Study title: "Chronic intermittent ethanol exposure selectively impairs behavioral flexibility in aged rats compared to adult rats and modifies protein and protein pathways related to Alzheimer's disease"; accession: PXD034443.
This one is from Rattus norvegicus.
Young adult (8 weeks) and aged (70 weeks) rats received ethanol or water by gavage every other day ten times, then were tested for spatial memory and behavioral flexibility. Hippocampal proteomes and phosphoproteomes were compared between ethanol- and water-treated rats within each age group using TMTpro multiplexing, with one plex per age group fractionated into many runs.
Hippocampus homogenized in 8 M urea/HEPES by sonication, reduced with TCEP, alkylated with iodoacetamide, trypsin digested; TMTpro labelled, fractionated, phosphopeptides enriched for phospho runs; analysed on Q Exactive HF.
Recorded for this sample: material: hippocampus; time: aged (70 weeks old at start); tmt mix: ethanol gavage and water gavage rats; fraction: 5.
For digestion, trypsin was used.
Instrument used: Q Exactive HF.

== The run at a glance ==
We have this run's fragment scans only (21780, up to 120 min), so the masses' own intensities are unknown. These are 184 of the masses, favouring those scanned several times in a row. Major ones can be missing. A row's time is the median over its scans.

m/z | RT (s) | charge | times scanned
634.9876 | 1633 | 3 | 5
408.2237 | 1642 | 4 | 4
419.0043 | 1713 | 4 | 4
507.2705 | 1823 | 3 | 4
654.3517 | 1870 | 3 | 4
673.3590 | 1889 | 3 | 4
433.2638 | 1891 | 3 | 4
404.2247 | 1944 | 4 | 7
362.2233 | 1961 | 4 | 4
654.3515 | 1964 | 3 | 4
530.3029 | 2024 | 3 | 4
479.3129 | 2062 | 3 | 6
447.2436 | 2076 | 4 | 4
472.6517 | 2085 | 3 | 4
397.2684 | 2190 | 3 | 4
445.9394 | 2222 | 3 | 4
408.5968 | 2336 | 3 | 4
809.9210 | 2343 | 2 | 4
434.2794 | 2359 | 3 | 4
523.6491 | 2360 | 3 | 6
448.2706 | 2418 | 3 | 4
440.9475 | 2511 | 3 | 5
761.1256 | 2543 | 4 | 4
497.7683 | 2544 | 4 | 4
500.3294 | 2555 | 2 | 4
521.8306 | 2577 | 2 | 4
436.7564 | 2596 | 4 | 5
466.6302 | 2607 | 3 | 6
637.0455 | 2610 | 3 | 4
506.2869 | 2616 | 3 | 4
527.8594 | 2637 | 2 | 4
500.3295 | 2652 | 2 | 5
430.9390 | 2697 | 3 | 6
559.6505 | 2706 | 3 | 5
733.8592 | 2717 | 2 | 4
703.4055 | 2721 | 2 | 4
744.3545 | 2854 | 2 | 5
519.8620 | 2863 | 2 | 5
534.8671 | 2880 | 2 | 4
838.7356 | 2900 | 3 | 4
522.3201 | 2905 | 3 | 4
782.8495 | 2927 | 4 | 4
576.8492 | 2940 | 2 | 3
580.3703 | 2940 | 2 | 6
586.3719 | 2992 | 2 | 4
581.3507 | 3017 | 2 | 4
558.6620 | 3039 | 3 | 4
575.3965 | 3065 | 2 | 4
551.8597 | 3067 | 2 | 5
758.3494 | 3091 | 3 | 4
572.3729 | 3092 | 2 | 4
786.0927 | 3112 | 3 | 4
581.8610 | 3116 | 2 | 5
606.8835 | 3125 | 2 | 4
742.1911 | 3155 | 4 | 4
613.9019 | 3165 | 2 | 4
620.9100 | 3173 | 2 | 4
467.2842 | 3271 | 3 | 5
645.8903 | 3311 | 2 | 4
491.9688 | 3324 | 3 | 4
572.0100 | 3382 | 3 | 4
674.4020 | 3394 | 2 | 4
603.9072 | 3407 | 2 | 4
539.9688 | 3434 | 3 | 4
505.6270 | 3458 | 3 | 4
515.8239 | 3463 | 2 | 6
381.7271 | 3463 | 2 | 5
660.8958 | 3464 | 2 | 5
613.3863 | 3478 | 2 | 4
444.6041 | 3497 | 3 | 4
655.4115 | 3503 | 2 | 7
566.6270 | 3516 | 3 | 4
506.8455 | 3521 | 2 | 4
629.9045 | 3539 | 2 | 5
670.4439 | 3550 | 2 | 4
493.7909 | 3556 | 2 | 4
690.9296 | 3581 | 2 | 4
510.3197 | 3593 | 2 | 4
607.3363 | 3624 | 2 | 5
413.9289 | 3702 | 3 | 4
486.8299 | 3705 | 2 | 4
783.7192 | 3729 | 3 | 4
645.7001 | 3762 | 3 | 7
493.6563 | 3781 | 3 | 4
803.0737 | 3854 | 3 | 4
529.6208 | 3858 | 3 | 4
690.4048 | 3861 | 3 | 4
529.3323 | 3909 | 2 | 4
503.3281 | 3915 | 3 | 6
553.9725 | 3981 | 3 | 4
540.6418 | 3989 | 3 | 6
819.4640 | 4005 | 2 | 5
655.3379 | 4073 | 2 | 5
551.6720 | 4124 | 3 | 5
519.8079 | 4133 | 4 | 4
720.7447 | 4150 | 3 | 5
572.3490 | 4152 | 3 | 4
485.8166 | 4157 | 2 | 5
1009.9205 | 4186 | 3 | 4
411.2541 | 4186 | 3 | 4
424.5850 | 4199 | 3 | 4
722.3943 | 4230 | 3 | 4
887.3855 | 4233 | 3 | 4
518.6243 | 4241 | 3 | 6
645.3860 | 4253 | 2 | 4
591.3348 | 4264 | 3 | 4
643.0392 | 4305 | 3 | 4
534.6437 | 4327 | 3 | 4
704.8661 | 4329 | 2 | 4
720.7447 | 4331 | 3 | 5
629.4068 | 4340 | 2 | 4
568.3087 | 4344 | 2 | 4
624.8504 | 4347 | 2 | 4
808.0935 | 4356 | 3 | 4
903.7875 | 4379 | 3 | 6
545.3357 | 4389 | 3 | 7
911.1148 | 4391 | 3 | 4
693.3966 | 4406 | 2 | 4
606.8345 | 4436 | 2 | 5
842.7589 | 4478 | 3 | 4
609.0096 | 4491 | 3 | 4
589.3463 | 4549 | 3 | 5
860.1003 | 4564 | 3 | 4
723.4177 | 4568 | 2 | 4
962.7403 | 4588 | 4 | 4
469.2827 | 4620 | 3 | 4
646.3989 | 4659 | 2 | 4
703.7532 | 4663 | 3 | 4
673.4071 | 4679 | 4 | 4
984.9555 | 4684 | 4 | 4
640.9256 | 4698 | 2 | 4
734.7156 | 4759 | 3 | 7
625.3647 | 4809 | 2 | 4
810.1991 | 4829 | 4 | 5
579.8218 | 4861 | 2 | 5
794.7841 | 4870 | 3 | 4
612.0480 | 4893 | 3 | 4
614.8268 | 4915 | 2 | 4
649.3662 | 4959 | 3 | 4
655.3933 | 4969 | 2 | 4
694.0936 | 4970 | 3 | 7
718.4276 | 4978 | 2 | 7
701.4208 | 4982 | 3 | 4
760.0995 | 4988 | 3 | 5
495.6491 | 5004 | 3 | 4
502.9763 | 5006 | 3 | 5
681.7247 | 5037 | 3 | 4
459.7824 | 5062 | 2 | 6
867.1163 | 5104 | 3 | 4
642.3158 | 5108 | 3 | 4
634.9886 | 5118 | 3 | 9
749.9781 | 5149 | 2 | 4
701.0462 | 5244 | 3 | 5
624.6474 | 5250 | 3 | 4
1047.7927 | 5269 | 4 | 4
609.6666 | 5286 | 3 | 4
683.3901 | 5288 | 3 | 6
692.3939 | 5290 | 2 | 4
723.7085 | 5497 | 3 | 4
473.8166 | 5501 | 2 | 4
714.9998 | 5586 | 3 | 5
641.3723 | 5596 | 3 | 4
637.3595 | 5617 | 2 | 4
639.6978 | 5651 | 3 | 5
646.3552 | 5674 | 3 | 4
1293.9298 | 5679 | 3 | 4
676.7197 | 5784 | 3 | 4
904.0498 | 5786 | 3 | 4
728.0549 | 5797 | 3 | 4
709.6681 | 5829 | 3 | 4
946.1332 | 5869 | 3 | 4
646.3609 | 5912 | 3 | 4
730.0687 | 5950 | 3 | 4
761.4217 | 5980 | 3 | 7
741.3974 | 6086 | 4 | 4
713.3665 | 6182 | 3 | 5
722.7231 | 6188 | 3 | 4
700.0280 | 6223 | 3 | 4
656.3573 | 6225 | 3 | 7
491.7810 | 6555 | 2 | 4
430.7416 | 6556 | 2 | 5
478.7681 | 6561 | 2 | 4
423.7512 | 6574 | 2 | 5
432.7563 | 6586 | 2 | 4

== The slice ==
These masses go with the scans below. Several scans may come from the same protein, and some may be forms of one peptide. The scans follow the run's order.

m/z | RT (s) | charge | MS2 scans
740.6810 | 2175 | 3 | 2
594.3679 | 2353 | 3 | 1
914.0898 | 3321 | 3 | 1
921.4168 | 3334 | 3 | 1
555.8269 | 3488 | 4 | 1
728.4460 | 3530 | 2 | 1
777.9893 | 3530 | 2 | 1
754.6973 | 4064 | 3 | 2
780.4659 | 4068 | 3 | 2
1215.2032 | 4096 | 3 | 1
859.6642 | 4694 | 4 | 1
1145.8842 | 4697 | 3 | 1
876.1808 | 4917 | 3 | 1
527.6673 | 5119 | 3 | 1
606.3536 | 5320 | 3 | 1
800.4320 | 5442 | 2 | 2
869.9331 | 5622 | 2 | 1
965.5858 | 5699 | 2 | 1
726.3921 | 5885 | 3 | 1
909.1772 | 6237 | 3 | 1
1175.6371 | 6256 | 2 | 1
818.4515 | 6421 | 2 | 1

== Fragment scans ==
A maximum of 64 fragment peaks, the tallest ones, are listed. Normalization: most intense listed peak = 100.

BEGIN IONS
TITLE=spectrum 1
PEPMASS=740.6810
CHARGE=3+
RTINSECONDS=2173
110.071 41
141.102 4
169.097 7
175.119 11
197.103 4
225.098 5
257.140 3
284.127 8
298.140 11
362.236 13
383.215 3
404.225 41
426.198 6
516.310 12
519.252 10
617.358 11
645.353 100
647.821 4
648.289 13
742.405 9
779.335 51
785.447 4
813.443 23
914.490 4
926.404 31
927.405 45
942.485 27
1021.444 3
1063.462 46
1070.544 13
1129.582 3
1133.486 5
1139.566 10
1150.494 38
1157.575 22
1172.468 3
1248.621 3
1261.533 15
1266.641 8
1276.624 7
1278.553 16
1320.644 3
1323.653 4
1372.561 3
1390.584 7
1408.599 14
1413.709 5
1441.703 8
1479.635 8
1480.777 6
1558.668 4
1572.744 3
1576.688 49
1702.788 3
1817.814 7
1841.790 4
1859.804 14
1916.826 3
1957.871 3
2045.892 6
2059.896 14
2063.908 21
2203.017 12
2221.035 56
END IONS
Possible identities:
1) (+304.21)-GPGEPAEQSHFMEDGTAR | 99%
Peak annotations: 645.353: b_4, 779.335: y_7, 1063.462: y_9, 404.225: y_4, 110.071: immonium H, 1150.494: y_10, 926.404: y_8, 942.485: b_7, 813.443: b_6, 1157.575: b_9, 1278.553: y_11, 1261.533: y_11-NH3, 648.289: y_6, 362.236: b_1, 1070.544: b_8, 516.310: b_3, 617.358: a_4, 175.119: y_1, 298.140: int(EPA), 1139.566: b_9-H2O, 519.252: y_5, 742.405: b_5, 1441.703: b_11, 1276.624: b_10-H2O, 169.097: int(PA), 426.198: int(PAEQ), 225.098: int(SH), 1413.709: a_11, 785.447: a_6, 647.821: b_10^2, 1558.668: y_14-NH3, 141.102: int(PA-CO), 1841.790: y_17-NH3, 914.490: a_7, 197.103: int(SH-CO), 1572.744: b_12, 1957.871: b_16-NH3, 1129.582: a_9

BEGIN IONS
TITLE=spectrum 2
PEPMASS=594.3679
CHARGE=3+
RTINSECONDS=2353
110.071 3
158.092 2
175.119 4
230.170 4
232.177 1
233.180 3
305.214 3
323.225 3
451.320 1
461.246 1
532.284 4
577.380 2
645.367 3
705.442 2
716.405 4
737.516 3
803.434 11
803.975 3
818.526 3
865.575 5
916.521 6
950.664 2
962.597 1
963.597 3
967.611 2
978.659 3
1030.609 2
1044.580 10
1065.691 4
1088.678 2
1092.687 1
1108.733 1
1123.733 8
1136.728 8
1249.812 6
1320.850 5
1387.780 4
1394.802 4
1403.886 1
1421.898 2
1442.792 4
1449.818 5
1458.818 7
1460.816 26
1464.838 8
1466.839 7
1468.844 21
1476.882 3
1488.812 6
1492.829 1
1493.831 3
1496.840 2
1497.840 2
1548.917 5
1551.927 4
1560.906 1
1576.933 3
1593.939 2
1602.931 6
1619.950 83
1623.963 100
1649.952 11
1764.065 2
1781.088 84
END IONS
Possible identities:
1) (+304.21)-K(+304.21)QISAIATQGR | 99%
Peak annotations: 1781.088: precursor, 803.434: y_8, 1044.580: y_10, 1136.728: b_5, 916.521: y_9, 1249.812: b_6, 865.575: b_2, 1320.850: b_7, 175.119: y_1, 532.284: y_5, 716.405: y_7, 1065.691: b_4, 978.659: b_3, 737.516: b_1, 645.367: y_6, 305.214: tag ion, 950.664: a_3, 1421.898: b_8, 158.092: y_1-NH3, 461.246: y_4, 1403.886: b_8-H2O, 1108.733: a_5

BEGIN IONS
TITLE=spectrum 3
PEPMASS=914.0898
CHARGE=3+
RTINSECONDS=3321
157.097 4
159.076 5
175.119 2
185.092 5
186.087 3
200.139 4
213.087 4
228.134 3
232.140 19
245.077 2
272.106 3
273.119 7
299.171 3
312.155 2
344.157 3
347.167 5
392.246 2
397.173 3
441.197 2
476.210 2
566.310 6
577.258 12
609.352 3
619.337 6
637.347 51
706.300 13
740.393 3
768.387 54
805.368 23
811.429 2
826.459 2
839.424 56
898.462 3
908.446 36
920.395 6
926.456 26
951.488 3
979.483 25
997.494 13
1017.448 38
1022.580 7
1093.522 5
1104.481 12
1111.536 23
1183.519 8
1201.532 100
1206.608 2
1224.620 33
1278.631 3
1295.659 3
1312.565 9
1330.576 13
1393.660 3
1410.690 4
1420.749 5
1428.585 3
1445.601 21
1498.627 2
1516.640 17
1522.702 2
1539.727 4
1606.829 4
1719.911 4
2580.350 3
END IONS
Possible identities:
1) (+304.21)-SSSAMASANLADEPSPDVETEDGR | 99%
Peak annotations: 1201.532: y_11, 839.424: b_6, 768.387: b_5, 637.347: b_4, 1017.448: y_9, 908.446: b_7-H2O, 1224.620: b_10, 926.456: b_7, 979.483: b_8-H2O, 805.368: y_7, 1111.536: b_9, 1445.601: y_13, 232.140: y_2, 1516.640: y_14, 1330.576: y_12, 997.494: b_8, 706.300: y_6, 577.258: y_5, 1104.481: y_10, 1312.565: y_12-H2O, 1183.519: y_11-H2O, 273.119: int(SAN), 920.395: y_8, 619.337: b_4-H2O, 566.310: b_3, 1093.522: b_9-H2O, 159.076: int(SA), 347.167: y_3, 185.092: int(PS), 213.087: int(PD), 1410.690: b_12, 1539.727: b_13, 200.139: int(NL-CO), 157.097: int(PS-CO), 228.134: int(NL), 1393.660: b_12-NH3, 898.462: a_7, 740.393: a_5, 1295.659: b_11, 397.173: int(PSPD), 186.087: int(AN), 1428.585: y_13-NH3, 344.157: int(ASAN), 609.352: a_4, 1278.631: b_11-NH3, 299.171: int(ANL), 312.155: int(PDV), 811.429: a_6, 392.246: b_1, 1522.702: b_13-NH3, 1498.627: y_14-H2O, 1206.608: b_10-H2O, 175.119: y_1, 476.210: y_4, 441.197: int(PDVE), 245.077: int(DE)

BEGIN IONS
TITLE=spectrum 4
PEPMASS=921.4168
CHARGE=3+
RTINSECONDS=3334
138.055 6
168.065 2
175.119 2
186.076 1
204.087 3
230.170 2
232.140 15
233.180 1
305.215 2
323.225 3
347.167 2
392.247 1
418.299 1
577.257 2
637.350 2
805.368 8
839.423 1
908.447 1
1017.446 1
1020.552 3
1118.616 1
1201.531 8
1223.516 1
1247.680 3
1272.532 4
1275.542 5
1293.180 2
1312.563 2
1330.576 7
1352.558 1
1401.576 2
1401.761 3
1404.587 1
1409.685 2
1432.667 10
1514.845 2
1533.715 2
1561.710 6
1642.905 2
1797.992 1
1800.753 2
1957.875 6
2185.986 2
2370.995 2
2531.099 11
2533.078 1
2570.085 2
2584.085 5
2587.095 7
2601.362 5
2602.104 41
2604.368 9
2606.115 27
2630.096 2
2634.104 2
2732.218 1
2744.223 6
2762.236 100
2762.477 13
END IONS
Possible identities:
1) (+304.21)-SSSAMASANLADEPSPDVETEDGR with a sodium ion in place of a proton (+21.982 Da) (unlocalised) | 40%
Peak annotations: 2762.236: precursor, 232.140: y_2, 2531.099: b_22, 1432.667: b_12, 1201.531: y_11, 805.368: y_7, 1330.576: y_12, 1957.875: b_17, 1561.710: b_13, 1312.563: y_12-H2O, 637.350: b_4, 175.119: y_1, 577.257: y_5, 347.167: y_3, 1533.715: a_13, 305.215: tag ion, 2185.986: b_19, 2370.995: y_23, 1017.446: y_9, 908.447: b_7-H2O, 392.247: b_1, 839.423: b_6

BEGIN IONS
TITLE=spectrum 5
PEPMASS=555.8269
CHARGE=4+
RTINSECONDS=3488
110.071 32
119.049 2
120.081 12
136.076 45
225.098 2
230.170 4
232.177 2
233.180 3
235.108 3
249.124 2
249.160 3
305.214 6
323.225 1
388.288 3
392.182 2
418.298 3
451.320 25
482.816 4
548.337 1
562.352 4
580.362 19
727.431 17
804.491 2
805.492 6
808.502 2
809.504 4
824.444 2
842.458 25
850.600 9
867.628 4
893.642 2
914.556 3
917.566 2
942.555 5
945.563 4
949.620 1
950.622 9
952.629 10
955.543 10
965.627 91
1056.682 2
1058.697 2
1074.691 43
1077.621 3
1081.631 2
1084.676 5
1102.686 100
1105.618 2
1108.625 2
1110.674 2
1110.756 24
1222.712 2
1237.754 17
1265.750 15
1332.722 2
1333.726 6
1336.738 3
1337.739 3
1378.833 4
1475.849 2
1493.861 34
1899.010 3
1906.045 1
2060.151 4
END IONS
Possible identities:
1) (+304.21)-LK(+304.21)DHYLDFEK(+304.21) | 99%
Peak annotations: 1102.686: b_4, 965.627: b_3, 136.076: immonium Y, 1074.691: a_4, 1493.861: b_7, 110.071: immonium H, 842.458: y_4, 451.320: y_1, 580.362: y_2, 727.431: y_3, 1237.754: a_5, 1265.750: b_5, 120.081: immonium F, 955.543: y_5, 850.600: b_2, 305.214: tag ion, 1084.676: b_4-H2O, 562.352: y_2-H2O, 1378.833: b_6, 418.298: b_1, 824.444: y_4-H2O, 392.182: int(YLD), 1475.849: b_7-H2O, 548.337: int(K(+304.21)D)

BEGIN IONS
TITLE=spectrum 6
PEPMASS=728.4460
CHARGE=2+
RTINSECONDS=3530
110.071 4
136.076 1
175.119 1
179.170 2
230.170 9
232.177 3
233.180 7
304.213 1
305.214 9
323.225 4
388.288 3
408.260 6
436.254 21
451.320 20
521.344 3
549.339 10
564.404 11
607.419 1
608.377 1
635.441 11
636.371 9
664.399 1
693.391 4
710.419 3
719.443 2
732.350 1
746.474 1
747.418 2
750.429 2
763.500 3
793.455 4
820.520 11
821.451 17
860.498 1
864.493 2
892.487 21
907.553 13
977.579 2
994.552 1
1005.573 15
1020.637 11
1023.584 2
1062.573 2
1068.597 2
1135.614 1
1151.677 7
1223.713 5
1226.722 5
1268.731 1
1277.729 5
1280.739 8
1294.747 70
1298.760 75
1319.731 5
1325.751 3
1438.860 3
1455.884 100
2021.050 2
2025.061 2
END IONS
Possible identities:
1) (+304.21)-MLSGQALK(+304.21) | 99%
Peak annotations: 1455.884: precursor, 892.487: b_6, 436.254: b_1, 451.320: y_1, 821.451: b_5, 1005.573: b_7, 907.553: y_6, 635.441: y_3, 1020.637: y_7, 564.404: y_2, 820.520: y_5, 549.339: b_2, 636.371: b_3, 305.214: tag ion, 408.260: a_1, 693.391: b_4, 793.455: a_5, 763.500: y_4, 521.344: a_2, 719.443: precursor-H2O^2, 864.493: a_6, 977.579: a_7, 746.474: y_4-NH3, 608.377: a_3

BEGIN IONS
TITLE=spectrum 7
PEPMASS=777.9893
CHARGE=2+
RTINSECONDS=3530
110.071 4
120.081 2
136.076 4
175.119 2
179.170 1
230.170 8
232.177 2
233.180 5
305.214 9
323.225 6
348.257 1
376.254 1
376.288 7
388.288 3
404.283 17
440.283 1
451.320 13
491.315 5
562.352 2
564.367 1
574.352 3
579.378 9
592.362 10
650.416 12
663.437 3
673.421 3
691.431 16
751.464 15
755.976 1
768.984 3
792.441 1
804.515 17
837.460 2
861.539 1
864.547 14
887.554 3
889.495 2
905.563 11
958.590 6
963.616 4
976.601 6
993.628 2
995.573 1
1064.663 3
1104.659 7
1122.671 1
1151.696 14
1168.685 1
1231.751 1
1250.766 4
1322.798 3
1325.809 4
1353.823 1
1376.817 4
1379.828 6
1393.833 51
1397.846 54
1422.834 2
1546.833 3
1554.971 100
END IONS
Possible identities:
1) (+304.21)-VSTVLTAQK(+304.21) | 99%
Peak annotations: 1554.971: precursor, 404.283: b_1, 804.515: b_5, 691.431: b_4, 751.464: y_4, 864.547: y_5, 1151.696: y_8, 451.320: y_1, 650.416: y_3, 905.563: b_6, 592.362: b_3, 305.214: tag ion, 579.378: y_2, 376.288: a_1, 1104.659: b_8, 958.590: b_7-H2O, 976.601: b_7, 491.315: b_2, 963.616: y_6, 663.437: a_4, 1064.663: y_7, 768.984: precursor-H2O^2, 673.421: b_4-H2O, 887.554: b_6-H2O, 574.352: b_3-H2O, 562.352: y_2-NH3, 564.367: a_3

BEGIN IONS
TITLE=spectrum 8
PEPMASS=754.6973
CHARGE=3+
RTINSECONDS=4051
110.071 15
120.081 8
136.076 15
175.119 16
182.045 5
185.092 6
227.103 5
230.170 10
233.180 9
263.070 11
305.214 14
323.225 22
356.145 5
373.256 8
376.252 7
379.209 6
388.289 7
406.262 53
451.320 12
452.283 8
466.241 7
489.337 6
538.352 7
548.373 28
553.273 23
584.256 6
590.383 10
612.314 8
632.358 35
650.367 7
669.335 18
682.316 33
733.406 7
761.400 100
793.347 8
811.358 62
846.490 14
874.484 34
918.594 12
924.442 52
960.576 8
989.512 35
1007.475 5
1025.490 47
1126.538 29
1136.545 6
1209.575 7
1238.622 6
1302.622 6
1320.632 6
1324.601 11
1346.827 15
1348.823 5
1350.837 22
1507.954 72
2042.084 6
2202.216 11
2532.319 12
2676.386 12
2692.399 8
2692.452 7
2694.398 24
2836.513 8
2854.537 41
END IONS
Possible identities:
1) (+304.21)-TPEEIDM(+15.99)TTLEESSGFR | 99%
Peak annotations: 761.400: b_4, 811.358: y_7, 406.262: b_1, 924.442: y_8, 1025.490: y_9, 989.512: b_6, 632.358: b_3, 874.484: b_5, 682.316: y_6, 1126.538: y_10, 553.273: y_5, 175.119: y_1, 305.214: tag ion, 846.490: a_5, 1324.601: y_12-CH4SO, 263.070: int(DM(+15.99)), 793.347: y_7-H2O, 120.081: immonium F, 733.406: a_4, 466.241: y_4, 1209.575: y_11-CH4SO, 379.209: y_3, 1136.545: b_7, 1320.632: b_9-H2O, 584.256: int(PEEID), 1007.475: y_9-H2O, 356.145: int(PEE), 227.103: int(PE)

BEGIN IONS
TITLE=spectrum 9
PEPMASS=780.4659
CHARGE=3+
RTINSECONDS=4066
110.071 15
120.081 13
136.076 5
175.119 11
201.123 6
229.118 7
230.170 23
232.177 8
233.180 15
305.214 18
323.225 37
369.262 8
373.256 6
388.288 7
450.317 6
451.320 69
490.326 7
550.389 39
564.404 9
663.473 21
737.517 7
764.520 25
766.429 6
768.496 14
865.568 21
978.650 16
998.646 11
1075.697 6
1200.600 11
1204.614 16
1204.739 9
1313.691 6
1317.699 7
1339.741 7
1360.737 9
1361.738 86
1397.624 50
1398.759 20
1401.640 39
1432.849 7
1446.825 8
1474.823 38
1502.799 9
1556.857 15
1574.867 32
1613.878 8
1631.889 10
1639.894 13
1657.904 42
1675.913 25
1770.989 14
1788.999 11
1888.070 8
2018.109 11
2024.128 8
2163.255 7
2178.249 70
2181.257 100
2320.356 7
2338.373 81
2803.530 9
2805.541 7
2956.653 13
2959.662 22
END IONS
Possible identities:
1) (+304.21)-K(+304.21)VYSC(+57.02)DLTTLVK(+304.21) | 99%
Peak annotations: 1361.738: b_6, 451.320: y_1, 550.389: y_2, 1474.823: b_7, 764.520: y_4, 865.568: y_5, 663.473: y_3, 305.214: tag ion, 978.650: y_6, 1446.825: a_7, 369.262: b_1^2, 737.517: b_1, 136.076: immonium Y

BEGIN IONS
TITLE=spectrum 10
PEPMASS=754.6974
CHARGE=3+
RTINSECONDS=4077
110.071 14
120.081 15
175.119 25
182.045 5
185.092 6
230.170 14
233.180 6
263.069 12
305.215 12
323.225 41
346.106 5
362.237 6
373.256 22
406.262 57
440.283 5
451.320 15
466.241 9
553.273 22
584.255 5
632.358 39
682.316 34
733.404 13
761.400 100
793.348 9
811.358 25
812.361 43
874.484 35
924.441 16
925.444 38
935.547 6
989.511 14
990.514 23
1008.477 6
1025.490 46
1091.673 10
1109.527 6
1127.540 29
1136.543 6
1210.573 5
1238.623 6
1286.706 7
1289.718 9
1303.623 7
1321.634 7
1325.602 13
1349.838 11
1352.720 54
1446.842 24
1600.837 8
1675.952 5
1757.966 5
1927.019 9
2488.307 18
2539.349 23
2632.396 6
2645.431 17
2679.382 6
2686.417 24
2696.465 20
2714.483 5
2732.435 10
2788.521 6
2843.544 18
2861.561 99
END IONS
Same precursor as scan 8 and at about the same time. Shared peaks include that scan's b_7, y_1, y_4, y_5, y_6, y_7, y_8 and y_9.
Possible identities:
1) (+304.21)-TPEEIDM(+15.99)TTLEESSGFR | 99%
Peak annotations: 761.400: b_4, 406.262: b_1, 1025.490: y_9, 632.358: b_3, 874.484: b_5, 682.316: y_6, 811.358: y_7, 175.119: y_1, 553.273: y_5, 924.441: y_8, 120.081: immonium F, 989.511: b_6, 733.404: a_4, 305.215: tag ion, 793.348: y_7-H2O, 466.241: y_4, 1136.543: b_7, 584.255: int(PEEID)

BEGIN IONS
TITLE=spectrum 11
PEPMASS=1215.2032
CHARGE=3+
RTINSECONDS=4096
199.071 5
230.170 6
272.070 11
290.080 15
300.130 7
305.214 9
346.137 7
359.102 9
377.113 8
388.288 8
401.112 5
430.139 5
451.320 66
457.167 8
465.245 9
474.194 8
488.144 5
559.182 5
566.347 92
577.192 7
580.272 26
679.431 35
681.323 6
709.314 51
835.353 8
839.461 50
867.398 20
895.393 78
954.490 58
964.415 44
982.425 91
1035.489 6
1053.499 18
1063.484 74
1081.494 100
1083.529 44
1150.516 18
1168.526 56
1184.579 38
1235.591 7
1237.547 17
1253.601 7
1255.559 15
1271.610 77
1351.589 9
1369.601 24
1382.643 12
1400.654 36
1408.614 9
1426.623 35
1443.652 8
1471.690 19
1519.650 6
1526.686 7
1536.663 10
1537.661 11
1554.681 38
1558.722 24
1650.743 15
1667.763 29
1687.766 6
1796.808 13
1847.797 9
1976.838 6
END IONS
Possible identities:
1) (+304.21)-C(+57.02)DEWSVSSNGQIEC(+57.02)ESAESTEDC(+57.02)IDK(+304.21) | 99%
Peak annotations: 1081.494: b_6, 566.347: y_2, 982.425: b_5, 895.393: b_4, 1271.610: y_8, 1063.484: b_6-H2O, 451.320: y_1, 954.490: y_5, 1168.526: b_7, 709.314: b_3, 839.461: y_4, 964.415: b_5-H2O, 1083.529: y_6, 1184.579: y_7, 1554.681: b_11, 1400.654: y_9, 1426.623: b_10, 679.431: y_3, 1667.763: b_12, 580.272: b_2, 1558.722: y_11, 1369.601: b_9, 867.398: a_4, 1471.690: y_10, 1150.516: b_7-H2O, 1053.499: a_6, 1237.547: b_8-H2O, 1255.559: b_8, 1650.743: b_12-NH3, 290.080: int(EC(+57.02)), 1796.808: b_13, 1382.643: y_9-H2O, 272.070: int(EC(+57.02)-H2O), 1537.661: b_11-NH3, 1536.663: b_11-H2O, 1408.614: b_10-H2O, 305.214: tag ion, 1847.797: y_13, 359.102: int(C(+57.02)ES-H2O), 465.245: b_1, 1351.589: b_9-H2O, 377.113: int(C(+57.02)ES), 300.130: int(NGQ), 1526.686: a_11, 346.137: int(SSNG), 1253.601: y_8-H2O, 1687.766: y_12, 1976.838: y_14, 681.323: a_3

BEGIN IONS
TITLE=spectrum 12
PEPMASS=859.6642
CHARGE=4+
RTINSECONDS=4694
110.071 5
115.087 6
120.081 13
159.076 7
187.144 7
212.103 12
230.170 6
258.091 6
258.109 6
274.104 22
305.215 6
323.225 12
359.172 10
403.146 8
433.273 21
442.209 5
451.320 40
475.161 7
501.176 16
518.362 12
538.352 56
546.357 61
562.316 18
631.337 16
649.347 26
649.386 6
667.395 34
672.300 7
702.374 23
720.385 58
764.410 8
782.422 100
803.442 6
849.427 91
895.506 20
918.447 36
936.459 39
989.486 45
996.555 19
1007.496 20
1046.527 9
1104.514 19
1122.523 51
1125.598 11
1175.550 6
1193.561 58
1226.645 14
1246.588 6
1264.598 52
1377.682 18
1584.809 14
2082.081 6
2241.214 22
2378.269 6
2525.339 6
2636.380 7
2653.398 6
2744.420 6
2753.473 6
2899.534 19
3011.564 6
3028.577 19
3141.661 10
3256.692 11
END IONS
Possible identities:
1) (+304.21)-GAESAESADAAIMNNDPNFTETIDESK(+304.21) | 99%
Peak annotations: 782.422: y_4, 849.427: b_6, 720.385: b_5, 1193.561: b_10, 538.352: y_2, 1264.598: b_11, 1122.523: b_9, 989.486: b_8-H2O, 451.320: y_1, 936.459: b_7, 918.447: b_7-H2O, 667.395: y_3, 649.347: b_4, 702.374: b_5-H2O, 274.104: int(SAD), 433.273: b_2, 895.506: y_5, 1007.496: b_8, 996.555: y_6, 1104.514: b_9-H2O, 562.316: b_3, 1377.682: b_12, 631.337: b_4-H2O, 1226.645: y_8, 1584.809: y_11, 120.081: immonium F, 212.103: int(PN), 1125.598: y_7, 359.172: int(IMN), 403.146: int(ESAD), 764.410: y_4-H2O, 475.161: int(MNND), 159.076: int(SA), 649.386: y_3-H2O, 258.109: int(ADA), 1246.588: b_11-H2O, 305.215: tag ion, 1175.550: b_10-H2O

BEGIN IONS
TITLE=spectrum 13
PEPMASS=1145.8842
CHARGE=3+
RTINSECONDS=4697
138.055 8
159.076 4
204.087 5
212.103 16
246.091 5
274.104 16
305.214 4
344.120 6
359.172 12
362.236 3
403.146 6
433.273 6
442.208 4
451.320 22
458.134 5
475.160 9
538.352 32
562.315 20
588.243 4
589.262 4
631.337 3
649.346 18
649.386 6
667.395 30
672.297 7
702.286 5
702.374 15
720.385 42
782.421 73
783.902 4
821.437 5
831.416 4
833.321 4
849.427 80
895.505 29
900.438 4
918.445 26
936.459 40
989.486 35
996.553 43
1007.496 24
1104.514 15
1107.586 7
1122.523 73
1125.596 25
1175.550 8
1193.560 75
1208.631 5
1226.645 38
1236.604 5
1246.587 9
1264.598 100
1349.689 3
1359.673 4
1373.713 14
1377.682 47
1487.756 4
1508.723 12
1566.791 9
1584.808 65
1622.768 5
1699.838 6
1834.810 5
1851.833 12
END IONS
Same neutral mass as scan 12, at another charge and at about the same time. Recurring here: that scan's y_2, y_3, y_4, y_5, y_6, y_7, y_8 and y_11.
Possible identities:
1) (+304.21)-GAESAESADAAIMNNDPNFTETIDESK(+304.21) | 99%
Peak annotations: 1264.598: b_11, 849.427: b_6, 1193.560: b_10, 1122.523: b_9, 782.421: y_4, 1584.808: y_11, 1377.682: b_12, 996.553: y_6, 720.385: b_5, 936.459: b_7, 1226.645: y_8, 989.486: b_8-H2O, 538.352: y_2, 667.395: y_3, 895.505: y_5, 918.445: b_7-H2O, 1125.596: y_7, 1007.496: b_8, 451.320: y_1, 562.315: b_3, 649.346: b_4, 212.103: int(PN), 274.104: int(SAD), 702.374: b_5-H2O, 1104.514: b_9-H2O, 1373.713: y_9, 1508.723: b_13, 359.172: int(PNF), 1851.833: b_16, 475.160: int(MNND), 1566.791: y_11-H2O, 1246.587: b_11-H2O, 1175.550: b_10-H2O, 1107.586: y_7-H2O, 1699.838: y_12, 344.120: int(NND), 649.386: y_3-H2O, 433.273: b_2, 403.146: int(ESAD), 1622.768: b_14, 821.437: a_6, 1834.810: b_16-NH3, 1208.631: y_8-H2O, 1236.604: a_11, 246.091: int(MN), 589.262: int(PNFTE), 1487.756: y_10, 159.076: int(SA), 831.416: b_6-H2O, 305.214: tag ion, 1359.673: b_12-H2O, 783.902: y_11-H2O^2, 1349.689: a_12, 631.337: b_4-H2O, 362.236: b_1

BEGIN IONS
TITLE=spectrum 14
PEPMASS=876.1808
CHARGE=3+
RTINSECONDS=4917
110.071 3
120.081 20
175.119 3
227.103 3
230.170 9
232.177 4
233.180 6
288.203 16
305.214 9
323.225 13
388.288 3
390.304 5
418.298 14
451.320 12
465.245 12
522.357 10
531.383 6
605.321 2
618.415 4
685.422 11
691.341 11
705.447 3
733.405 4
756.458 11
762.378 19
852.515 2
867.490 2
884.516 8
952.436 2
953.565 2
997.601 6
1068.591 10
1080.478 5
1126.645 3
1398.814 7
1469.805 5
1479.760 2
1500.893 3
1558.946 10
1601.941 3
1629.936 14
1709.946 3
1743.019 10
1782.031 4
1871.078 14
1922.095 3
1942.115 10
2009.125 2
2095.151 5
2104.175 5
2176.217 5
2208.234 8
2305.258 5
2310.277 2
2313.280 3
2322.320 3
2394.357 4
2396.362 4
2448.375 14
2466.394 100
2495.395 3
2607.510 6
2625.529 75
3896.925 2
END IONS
Possible identities:
1) (+304.21)-ILSSFTDK(+304.21)ELQAYAK(+304.21) | 99%
Peak annotations: 120.081: immonium F, 418.298: b_1, 1871.078: b_11, 1629.936: b_9, 451.320: y_1, 685.422: y_3, 756.458: y_4, 1942.115: b_12, 1558.946: y_8, 1068.591: b_7, 522.357: y_2, 1743.019: b_10, 305.214: tag ion, 884.516: y_5, 531.383: b_2, 997.601: y_6, 2176.217: b_14, 390.304: a_1, 618.415: b_3, 1126.645: y_7, 1500.893: b_8, 1601.941: a_9, 1922.095: y_11, 705.447: b_4, 852.515: b_5, 867.490: y_5-NH3, 2009.125: y_12, 953.565: b_6

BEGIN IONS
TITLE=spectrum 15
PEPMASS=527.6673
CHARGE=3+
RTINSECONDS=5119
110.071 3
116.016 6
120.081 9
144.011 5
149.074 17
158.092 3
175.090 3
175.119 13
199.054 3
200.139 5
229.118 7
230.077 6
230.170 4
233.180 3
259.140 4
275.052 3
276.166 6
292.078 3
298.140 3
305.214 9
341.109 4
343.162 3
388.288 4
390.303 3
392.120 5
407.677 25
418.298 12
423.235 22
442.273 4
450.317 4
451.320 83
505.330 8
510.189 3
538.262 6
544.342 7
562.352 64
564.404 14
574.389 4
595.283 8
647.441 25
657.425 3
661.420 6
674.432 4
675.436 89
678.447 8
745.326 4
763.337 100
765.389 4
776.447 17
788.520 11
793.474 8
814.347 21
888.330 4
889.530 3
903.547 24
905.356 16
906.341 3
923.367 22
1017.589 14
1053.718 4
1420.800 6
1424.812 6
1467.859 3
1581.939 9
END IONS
Possible identities:
1) (+304.21)-LSGLLDNIK(+304.21) | 99%
Peak annotations: 675.436: b_4, 451.320: y_1, 562.352: b_3, 647.441: a_4, 903.547: b_6, 776.447: y_4-NH3, 1017.589: b_7, 564.404: y_2, 418.298: b_1, 788.520: b_5, 305.214: tag ion, 793.474: y_4, 505.330: b_2, 678.447: y_3, 229.118: int(LD), 544.342: b_3-H2O, 230.077: int(DN), 661.420: y_3-NH3, 390.303: a_1, 343.162: int(LDN), 889.530: y_5-NH3, 657.425: b_4-H2O

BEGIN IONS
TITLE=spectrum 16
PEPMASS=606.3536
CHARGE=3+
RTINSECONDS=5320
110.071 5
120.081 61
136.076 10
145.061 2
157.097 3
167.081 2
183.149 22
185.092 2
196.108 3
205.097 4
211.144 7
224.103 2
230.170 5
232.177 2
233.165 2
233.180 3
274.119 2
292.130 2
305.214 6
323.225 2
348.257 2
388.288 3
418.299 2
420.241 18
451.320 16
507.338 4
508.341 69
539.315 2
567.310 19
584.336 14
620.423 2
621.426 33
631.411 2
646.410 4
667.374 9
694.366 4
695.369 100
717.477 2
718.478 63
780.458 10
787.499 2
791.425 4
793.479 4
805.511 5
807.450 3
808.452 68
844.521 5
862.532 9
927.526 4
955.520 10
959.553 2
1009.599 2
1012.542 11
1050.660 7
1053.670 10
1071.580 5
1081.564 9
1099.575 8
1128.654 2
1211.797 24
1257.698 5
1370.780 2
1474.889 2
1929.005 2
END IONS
Possible identities:
1) (+304.21)-DFQLFGSPLGK(+304.21) | 99%
Peak annotations: 695.369: b_3, 508.341: y_2, 808.452: b_4, 718.478: y_4, 120.081: immonium F, 621.426: y_3, 183.149: int(PL-CO), 567.310: b_2, 420.241: b_1, 451.320: y_1, 1012.542: b_6, 955.520: b_5, 780.458: a_4, 1081.564: b_7-H2O, 862.532: y_6, 667.374: a_3, 1099.575: b_7, 211.144: int(PL), 305.214: tag ion, 1071.580: a_7, 844.521: y_6-H2O, 805.511: y_5, 205.097: int(FG), 791.425: b_4-NH3, 927.526: a_5, 157.097: int(SP-CO), 185.092: int(SP), 292.130: int(FGS), 274.119: int(FGS-H2O), 1009.599: y_7, 145.061: int(GS), 787.499: y_5-H2O, 167.081: int(SP-H2O), 539.315: a_2

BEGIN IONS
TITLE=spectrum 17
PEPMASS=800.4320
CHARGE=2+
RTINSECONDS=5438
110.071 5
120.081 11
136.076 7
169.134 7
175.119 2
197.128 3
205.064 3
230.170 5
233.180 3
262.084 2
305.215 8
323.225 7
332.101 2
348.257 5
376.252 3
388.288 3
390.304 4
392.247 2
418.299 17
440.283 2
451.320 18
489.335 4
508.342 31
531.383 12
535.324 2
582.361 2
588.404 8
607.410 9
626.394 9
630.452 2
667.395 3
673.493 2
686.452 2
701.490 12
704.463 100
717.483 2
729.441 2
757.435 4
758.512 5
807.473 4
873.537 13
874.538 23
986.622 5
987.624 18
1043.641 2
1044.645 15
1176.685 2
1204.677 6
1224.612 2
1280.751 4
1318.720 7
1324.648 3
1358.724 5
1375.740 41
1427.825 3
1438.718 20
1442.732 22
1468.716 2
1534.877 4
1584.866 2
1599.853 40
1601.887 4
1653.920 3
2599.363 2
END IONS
Possible identities:
1) (+304.21)-ALTYMMEALPR | 50%
Peak annotations: 1599.853: precursor, 305.215: tag ion, 136.076: immonium Y, 348.257: a_1, 489.335: b_2, 376.252: b_1, 1224.612: y_10, 175.119: y_1
Likely co-fragmented peptide: (+304.21)-ILGLGDLGC(+57.02)NGM(+15.99)GIPVGK(+304.21)/3 at m/z 799.12, with 451.320: y_1, 508.342: y_2, 531.383: b_2, 588.404: b_3, 607.410: y_3, 701.490: b_4, 704.463: y_4, 758.512: b_5, 873.537: b_6, 986.622: b_7, 1043.641: b_8

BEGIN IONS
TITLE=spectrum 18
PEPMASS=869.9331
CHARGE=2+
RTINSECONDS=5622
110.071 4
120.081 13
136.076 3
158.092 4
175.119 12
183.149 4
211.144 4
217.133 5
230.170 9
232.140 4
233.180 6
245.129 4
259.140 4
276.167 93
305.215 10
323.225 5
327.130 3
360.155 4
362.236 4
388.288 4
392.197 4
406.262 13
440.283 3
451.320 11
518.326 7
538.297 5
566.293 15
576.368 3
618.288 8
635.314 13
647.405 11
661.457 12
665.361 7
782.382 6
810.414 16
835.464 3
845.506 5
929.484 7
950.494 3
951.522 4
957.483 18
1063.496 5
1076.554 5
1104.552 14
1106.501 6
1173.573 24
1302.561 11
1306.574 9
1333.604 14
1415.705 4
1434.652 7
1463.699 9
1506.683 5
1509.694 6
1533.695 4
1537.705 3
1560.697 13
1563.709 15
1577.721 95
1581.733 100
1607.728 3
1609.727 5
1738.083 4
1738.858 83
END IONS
Possible identities:
1) (+304.21)-TC(+57.02)PFFFPFDTR | 99%
Peak annotations: 276.167: y_2, 1738.858: precursor, 1173.573: y_9, 957.483: b_5, 810.414: b_4, 566.293: b_2, 1104.552: b_6, 1333.604: y_10, 120.081: immonium F, 406.262: b_1, 635.314: y_5, 175.119: y_1, 305.215: tag ion, 1463.699: b_9, 618.288: y_5-NH3, 929.484: a_5, 782.382: y_6, 538.297: a_2, 1076.554: a_6, 360.155: int(PFD), 259.140: y_2-NH3, 392.197: int(PFF), 158.092: y_1-NH3

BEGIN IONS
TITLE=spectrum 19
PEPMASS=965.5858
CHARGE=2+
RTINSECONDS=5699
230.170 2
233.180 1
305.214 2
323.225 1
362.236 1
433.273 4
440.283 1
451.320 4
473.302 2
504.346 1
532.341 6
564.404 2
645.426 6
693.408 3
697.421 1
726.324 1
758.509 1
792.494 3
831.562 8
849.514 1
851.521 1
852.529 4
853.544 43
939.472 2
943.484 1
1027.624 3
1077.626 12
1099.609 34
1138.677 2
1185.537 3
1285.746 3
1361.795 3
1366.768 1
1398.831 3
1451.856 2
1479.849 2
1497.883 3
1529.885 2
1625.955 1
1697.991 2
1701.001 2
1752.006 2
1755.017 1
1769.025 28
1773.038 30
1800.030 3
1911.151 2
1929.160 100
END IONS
Possible identities:
1) (+304.21)-GAVLFGLDPAVIK(+304.21) with a sodium ion in place of a proton (+21.982 Da) (unlocalised) | 90%
Peak annotations: 1099.609: b_8, 831.562: y_5, 532.341: b_3, 645.426: b_4, 451.320: y_1, 433.273: b_2, 1285.746: y_9, 1398.831: y_10, 792.494: b_5, 305.214: tag ion, 1138.677: y_8, 564.404: y_2, 1451.856: a_12, 1479.849: b_12, 362.236: b_1, 849.514: b_6, 1366.768: b_11, 504.346: a_3

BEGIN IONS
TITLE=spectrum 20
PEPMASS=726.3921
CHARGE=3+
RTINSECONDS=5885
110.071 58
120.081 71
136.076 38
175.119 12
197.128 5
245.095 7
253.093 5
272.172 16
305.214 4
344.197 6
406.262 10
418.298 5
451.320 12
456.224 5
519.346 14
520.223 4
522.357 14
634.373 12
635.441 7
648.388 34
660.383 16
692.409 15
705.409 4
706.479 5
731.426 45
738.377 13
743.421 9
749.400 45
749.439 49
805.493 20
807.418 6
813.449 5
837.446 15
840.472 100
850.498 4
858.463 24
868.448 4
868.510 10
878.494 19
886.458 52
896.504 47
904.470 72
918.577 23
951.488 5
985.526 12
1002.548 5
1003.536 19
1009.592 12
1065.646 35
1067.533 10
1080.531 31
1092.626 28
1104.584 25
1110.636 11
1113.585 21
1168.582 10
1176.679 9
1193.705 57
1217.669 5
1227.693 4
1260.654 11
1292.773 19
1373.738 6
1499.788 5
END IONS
Possible identities:
1) (+304.21)-TLETFLTYPM(+15.99)FQIPR | 99%
Peak annotations: 840.472: y_7-CH4SO, 904.470: y_7, 120.081: immonium F, 886.458: y_14^2, 749.439: b_4, 896.504: b_5, 731.426: b_4-H2O, 136.076: immonium Y, 648.388: b_3, 1092.626: b_7-H2O, 1104.584: y_9-CH4SO, 878.494: b_5-H2O, 1003.536: y_8-CH4SO, 272.172: y_2, 660.383: y_5, 519.346: b_2, 1009.592: b_6, 175.119: y_1, 1110.636: b_7, 1168.582: y_9, 406.262: b_1, 868.510: a_5, 1067.533: y_8, 743.421: y_6-CH4SO, 245.095: int(PM(+15.99)), 807.418: y_6, 1217.669: y_10-CH4SO, 1499.788: b_10-H2O, 520.223: int(PM(+15.99)FQ), 305.214: tag ion

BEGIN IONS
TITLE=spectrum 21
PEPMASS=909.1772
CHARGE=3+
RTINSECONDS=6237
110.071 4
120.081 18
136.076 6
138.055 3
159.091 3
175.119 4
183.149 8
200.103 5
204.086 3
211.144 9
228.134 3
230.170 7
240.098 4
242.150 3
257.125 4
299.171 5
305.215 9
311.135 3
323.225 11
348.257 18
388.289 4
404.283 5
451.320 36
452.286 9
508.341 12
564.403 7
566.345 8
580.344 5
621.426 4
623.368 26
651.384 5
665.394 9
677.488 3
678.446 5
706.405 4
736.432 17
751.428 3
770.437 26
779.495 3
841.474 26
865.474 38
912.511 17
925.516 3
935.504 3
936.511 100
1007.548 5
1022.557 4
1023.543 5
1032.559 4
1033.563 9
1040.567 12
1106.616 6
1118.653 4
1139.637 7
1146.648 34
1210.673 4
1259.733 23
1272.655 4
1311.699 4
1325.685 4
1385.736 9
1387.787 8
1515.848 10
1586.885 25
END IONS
Possible identities:
1) (+304.21)-VGGFAEAPLLQQAVQAAFGDK(+304.21) | 99%
Peak annotations: 936.511: b_7, 865.474: b_6, 451.320: y_1, 1146.648: b_9, 770.437: y_4, 623.368: y_3, 841.474: y_5, 1586.885: b_13, 1259.733: b_10, 120.081: immonium F, 912.511: y_6, 736.432: b_5, 1040.567: y_7, 1515.848: b_12, 1033.563: b_8, 665.394: b_4, 452.286: int(PLLQ), 211.144: int(PL), 305.215: tag ion, 183.149: int(PL-CO), 566.345: y_2, 1387.787: b_11, 1139.637: y_8, 404.283: b_1, 200.103: int(QA), 299.171: int(QAV), 1023.543: y_7-NH3, 580.344: int(PLLQQ), 651.384: int(PLLQQA), 257.125: int(QQ), 1210.673: y_9, 1022.557: y_7-H2O, 1118.653: a_9, 242.150: int(LQ), 228.134: int(VQ)

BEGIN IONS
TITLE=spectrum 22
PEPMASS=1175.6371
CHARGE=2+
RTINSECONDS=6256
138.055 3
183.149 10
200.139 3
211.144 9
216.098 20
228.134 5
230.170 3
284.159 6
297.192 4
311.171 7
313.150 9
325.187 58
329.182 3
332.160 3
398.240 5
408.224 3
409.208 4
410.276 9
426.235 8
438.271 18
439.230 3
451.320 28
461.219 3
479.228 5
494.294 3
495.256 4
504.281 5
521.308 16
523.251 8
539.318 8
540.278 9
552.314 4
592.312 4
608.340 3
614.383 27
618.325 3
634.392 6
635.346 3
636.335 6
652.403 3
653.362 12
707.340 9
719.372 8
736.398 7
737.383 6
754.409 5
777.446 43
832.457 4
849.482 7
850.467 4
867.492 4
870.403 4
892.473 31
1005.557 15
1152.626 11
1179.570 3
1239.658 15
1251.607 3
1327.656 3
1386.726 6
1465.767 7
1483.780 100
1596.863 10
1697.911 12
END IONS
Possible identities:
1) TNPLNITLPFSFIDYYK(+304.21) | 99%
Peak annotations: 1483.780: y_9, 325.187: int(NPL), 777.446: y_3, 892.473: y_4, 451.320: y_1, 614.383: y_2, 216.098: b_2, 438.271: int(PLNI), 1239.658: y_7, 1005.557: y_5, 653.362: b_6, 1697.911: y_11, 1152.626: y_6, 1596.863: y_10, 183.149: int(PL-CO), 211.144: int(PL), 313.150: b_3, 707.340: int(PFSFID), 540.278: b_5, 426.235: b_4, 539.318: int(PLNIT), 523.251: b_5-NH3, 1465.767: y_9-H2O, 736.398: b_7-H2O, 849.482: b_8-H2O, 311.171: int(NIT-H2O), 1386.726: y_8, 636.335: b_6-NH3, 737.383: b_7-NH3, 398.240: a_4, 228.134: int(LN), 754.409: b_7, 479.228: int(PFSF), 850.467: b_8-NH3, 592.312: int(PFSFI), 867.492: b_8, 409.208: b_4-NH3, 635.346: b_6-H2O, 439.230: int(NPLN), 652.403: int(PLNITL), 332.160: int(PFS), 329.182: int(NIT), 200.139: int(LN-CO), 408.224: b_4-H2O

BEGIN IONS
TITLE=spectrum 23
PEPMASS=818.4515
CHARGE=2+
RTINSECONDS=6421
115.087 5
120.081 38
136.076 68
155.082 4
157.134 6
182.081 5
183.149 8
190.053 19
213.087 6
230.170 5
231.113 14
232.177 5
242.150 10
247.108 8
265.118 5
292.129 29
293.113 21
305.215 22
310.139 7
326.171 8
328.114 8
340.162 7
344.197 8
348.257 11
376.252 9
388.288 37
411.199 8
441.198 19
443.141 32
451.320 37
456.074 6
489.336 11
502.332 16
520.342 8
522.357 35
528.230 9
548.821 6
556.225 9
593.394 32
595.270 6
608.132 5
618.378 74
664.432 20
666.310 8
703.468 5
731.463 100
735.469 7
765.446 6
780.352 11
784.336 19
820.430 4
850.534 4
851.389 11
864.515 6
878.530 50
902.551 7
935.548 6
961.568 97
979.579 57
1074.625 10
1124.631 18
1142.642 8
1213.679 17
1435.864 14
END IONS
Possible identities:
1) (+304.21)-ALEIFTYALQY | 99%
Peak annotations: 731.463: b_4, 961.568: b_6-H2O, 618.378: b_3, 136.076: immonium Y, 979.579: b_6, 878.530: b_5, 120.081: immonium F, 292.129: y_2-H2O, 305.215: tag ion, 293.113: y_2-NH3, 1124.631: b_7-H2O, 1213.679: b_8, 489.336: b_2, 348.257: a_1, 242.150: int(LQ), 376.252: b_1, 247.108: int(TY-H2O), 1142.642: b_7, 310.139: y_2, 265.118: int(TY), 182.081: y_1, 703.468: a_4, 850.534: a_5

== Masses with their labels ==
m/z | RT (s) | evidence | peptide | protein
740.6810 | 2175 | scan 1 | (+304.21)-GPGEPAEQSHFMEDGTAR | Caskin1
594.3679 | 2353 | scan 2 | (+304.21)-K(+304.21)QISAIATQGR | Cntnap2
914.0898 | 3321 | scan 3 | (+304.21)-SSSAMASANLADEPSPDVETEDGR | Caskin1
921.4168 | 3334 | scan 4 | (+304.21)-SSSAMASANLADEPSPDVETEDGR plus a sodium ion in place of a proton (+21.982 Da), site not determined (only a guess) | Caskin1, if the peptide is right
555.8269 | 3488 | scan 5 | (+304.21)-LK(+304.21)DHYLDFEK(+304.21) | Psd3
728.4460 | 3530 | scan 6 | (+304.21)-MLSGQALK(+304.21) | Abcb1a
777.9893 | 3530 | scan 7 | (+304.21)-VSTVLTAQK(+304.21) | Tf
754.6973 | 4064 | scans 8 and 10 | (+304.21)-TPEEIDM(+15.99)TTLEESSGFR | Rasgrf1
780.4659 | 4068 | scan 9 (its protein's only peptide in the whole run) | (+304.21)-K(+304.21)VYSC(+57.02)DLTTLVK(+304.21) | Chn1 (rests on one peptide)
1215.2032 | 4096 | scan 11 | (+304.21)-C(+57.02)DEWSVSSNGQIEC(+57.02)ESAESTEDC(+57.02)IDK(+304.21) | Tf
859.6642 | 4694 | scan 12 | (+304.21)-GAESAESADAAIMNNDPNFTETIDESK(+304.21) | Cntnap2
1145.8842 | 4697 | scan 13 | (+304.21)-GAESAESADAAIMNNDPNFTETIDESK(+304.21) | Cntnap2
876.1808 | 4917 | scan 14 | (+304.21)-ILSSFTDK(+304.21)ELQAYAK(+304.21) | Abcb1a
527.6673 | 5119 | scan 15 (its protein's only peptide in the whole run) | (+304.21)-LSGLLDNIK(+304.21) | Timm44 (rests on one peptide)
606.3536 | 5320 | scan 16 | (+304.21)-DFQLFGSPLGK(+304.21) | Tf
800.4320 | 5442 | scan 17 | (+304.21)-ALTYMMEALPR (only a guess) | Trip12, if the peptide is right
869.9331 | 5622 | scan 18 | (+304.21)-TC(+57.02)PFFFPFDTR | Trip12
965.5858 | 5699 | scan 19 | (+304.21)-GAVLFGLDPAVIK(+304.21), carrying a sodium ion in place of a proton (+21.982 Da) at an undetermined site | Hspa12a
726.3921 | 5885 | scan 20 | (+304.21)-TLETFLTYPM(+15.99)FQIPR | Rasgrf1
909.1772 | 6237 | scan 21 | (+304.21)-VGGFAEAPLLQQAVQAAFGDK(+304.21) | Hspa12a
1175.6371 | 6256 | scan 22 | TNPLNITLPFSFIDYYK(+304.21) | Hspa12a
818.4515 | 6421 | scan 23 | (+304.21)-ALEIFTYALQY | Hspa12a

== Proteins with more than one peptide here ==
- Scans 1 and 3: 2 peptides of Caskin-1 (Caskin1, Q8VHK2). These scans cover residues 954-977 and 1081-1098 of its 1430 residues. Scan 4 may belong here too.
- Scans 2, 12 and 13: 2 peptides of Contactin associated protein 2 (Cntnap2, A0A8I6GH02). These scans cover residues 93-103 and 1301-1327 of its 1332 residues.
- Scans 6 and 14: 2 peptides of P-type phospholipid transporter (Abcb1a, A0A9K3Y745). These scans cover residues 227-241 and 870-877 of its 1272 residues.
- Scans 7, 11 and 16: 3 peptides of Serotransferrin (Tf, P12346). These scans cover residues 300-310, 373-398 and 616-624 of its 698 residues.
- Scans 8, 10 and 20: 2 peptides of Ras-specific guanine nucleotide-releasing factor 1 (Rasgrf1, P28818). These scans cover residues 373-387 and 792-808 of its 1244 residues.
- Scans 19, 21, 22 and 23: 4 peptides of Heat shock 70 kDa protein 12A (Hspa12a, A0A8I6A691). These scans cover residues 181-191, 414-430, 497-517 and 533-545 of its 691 residues.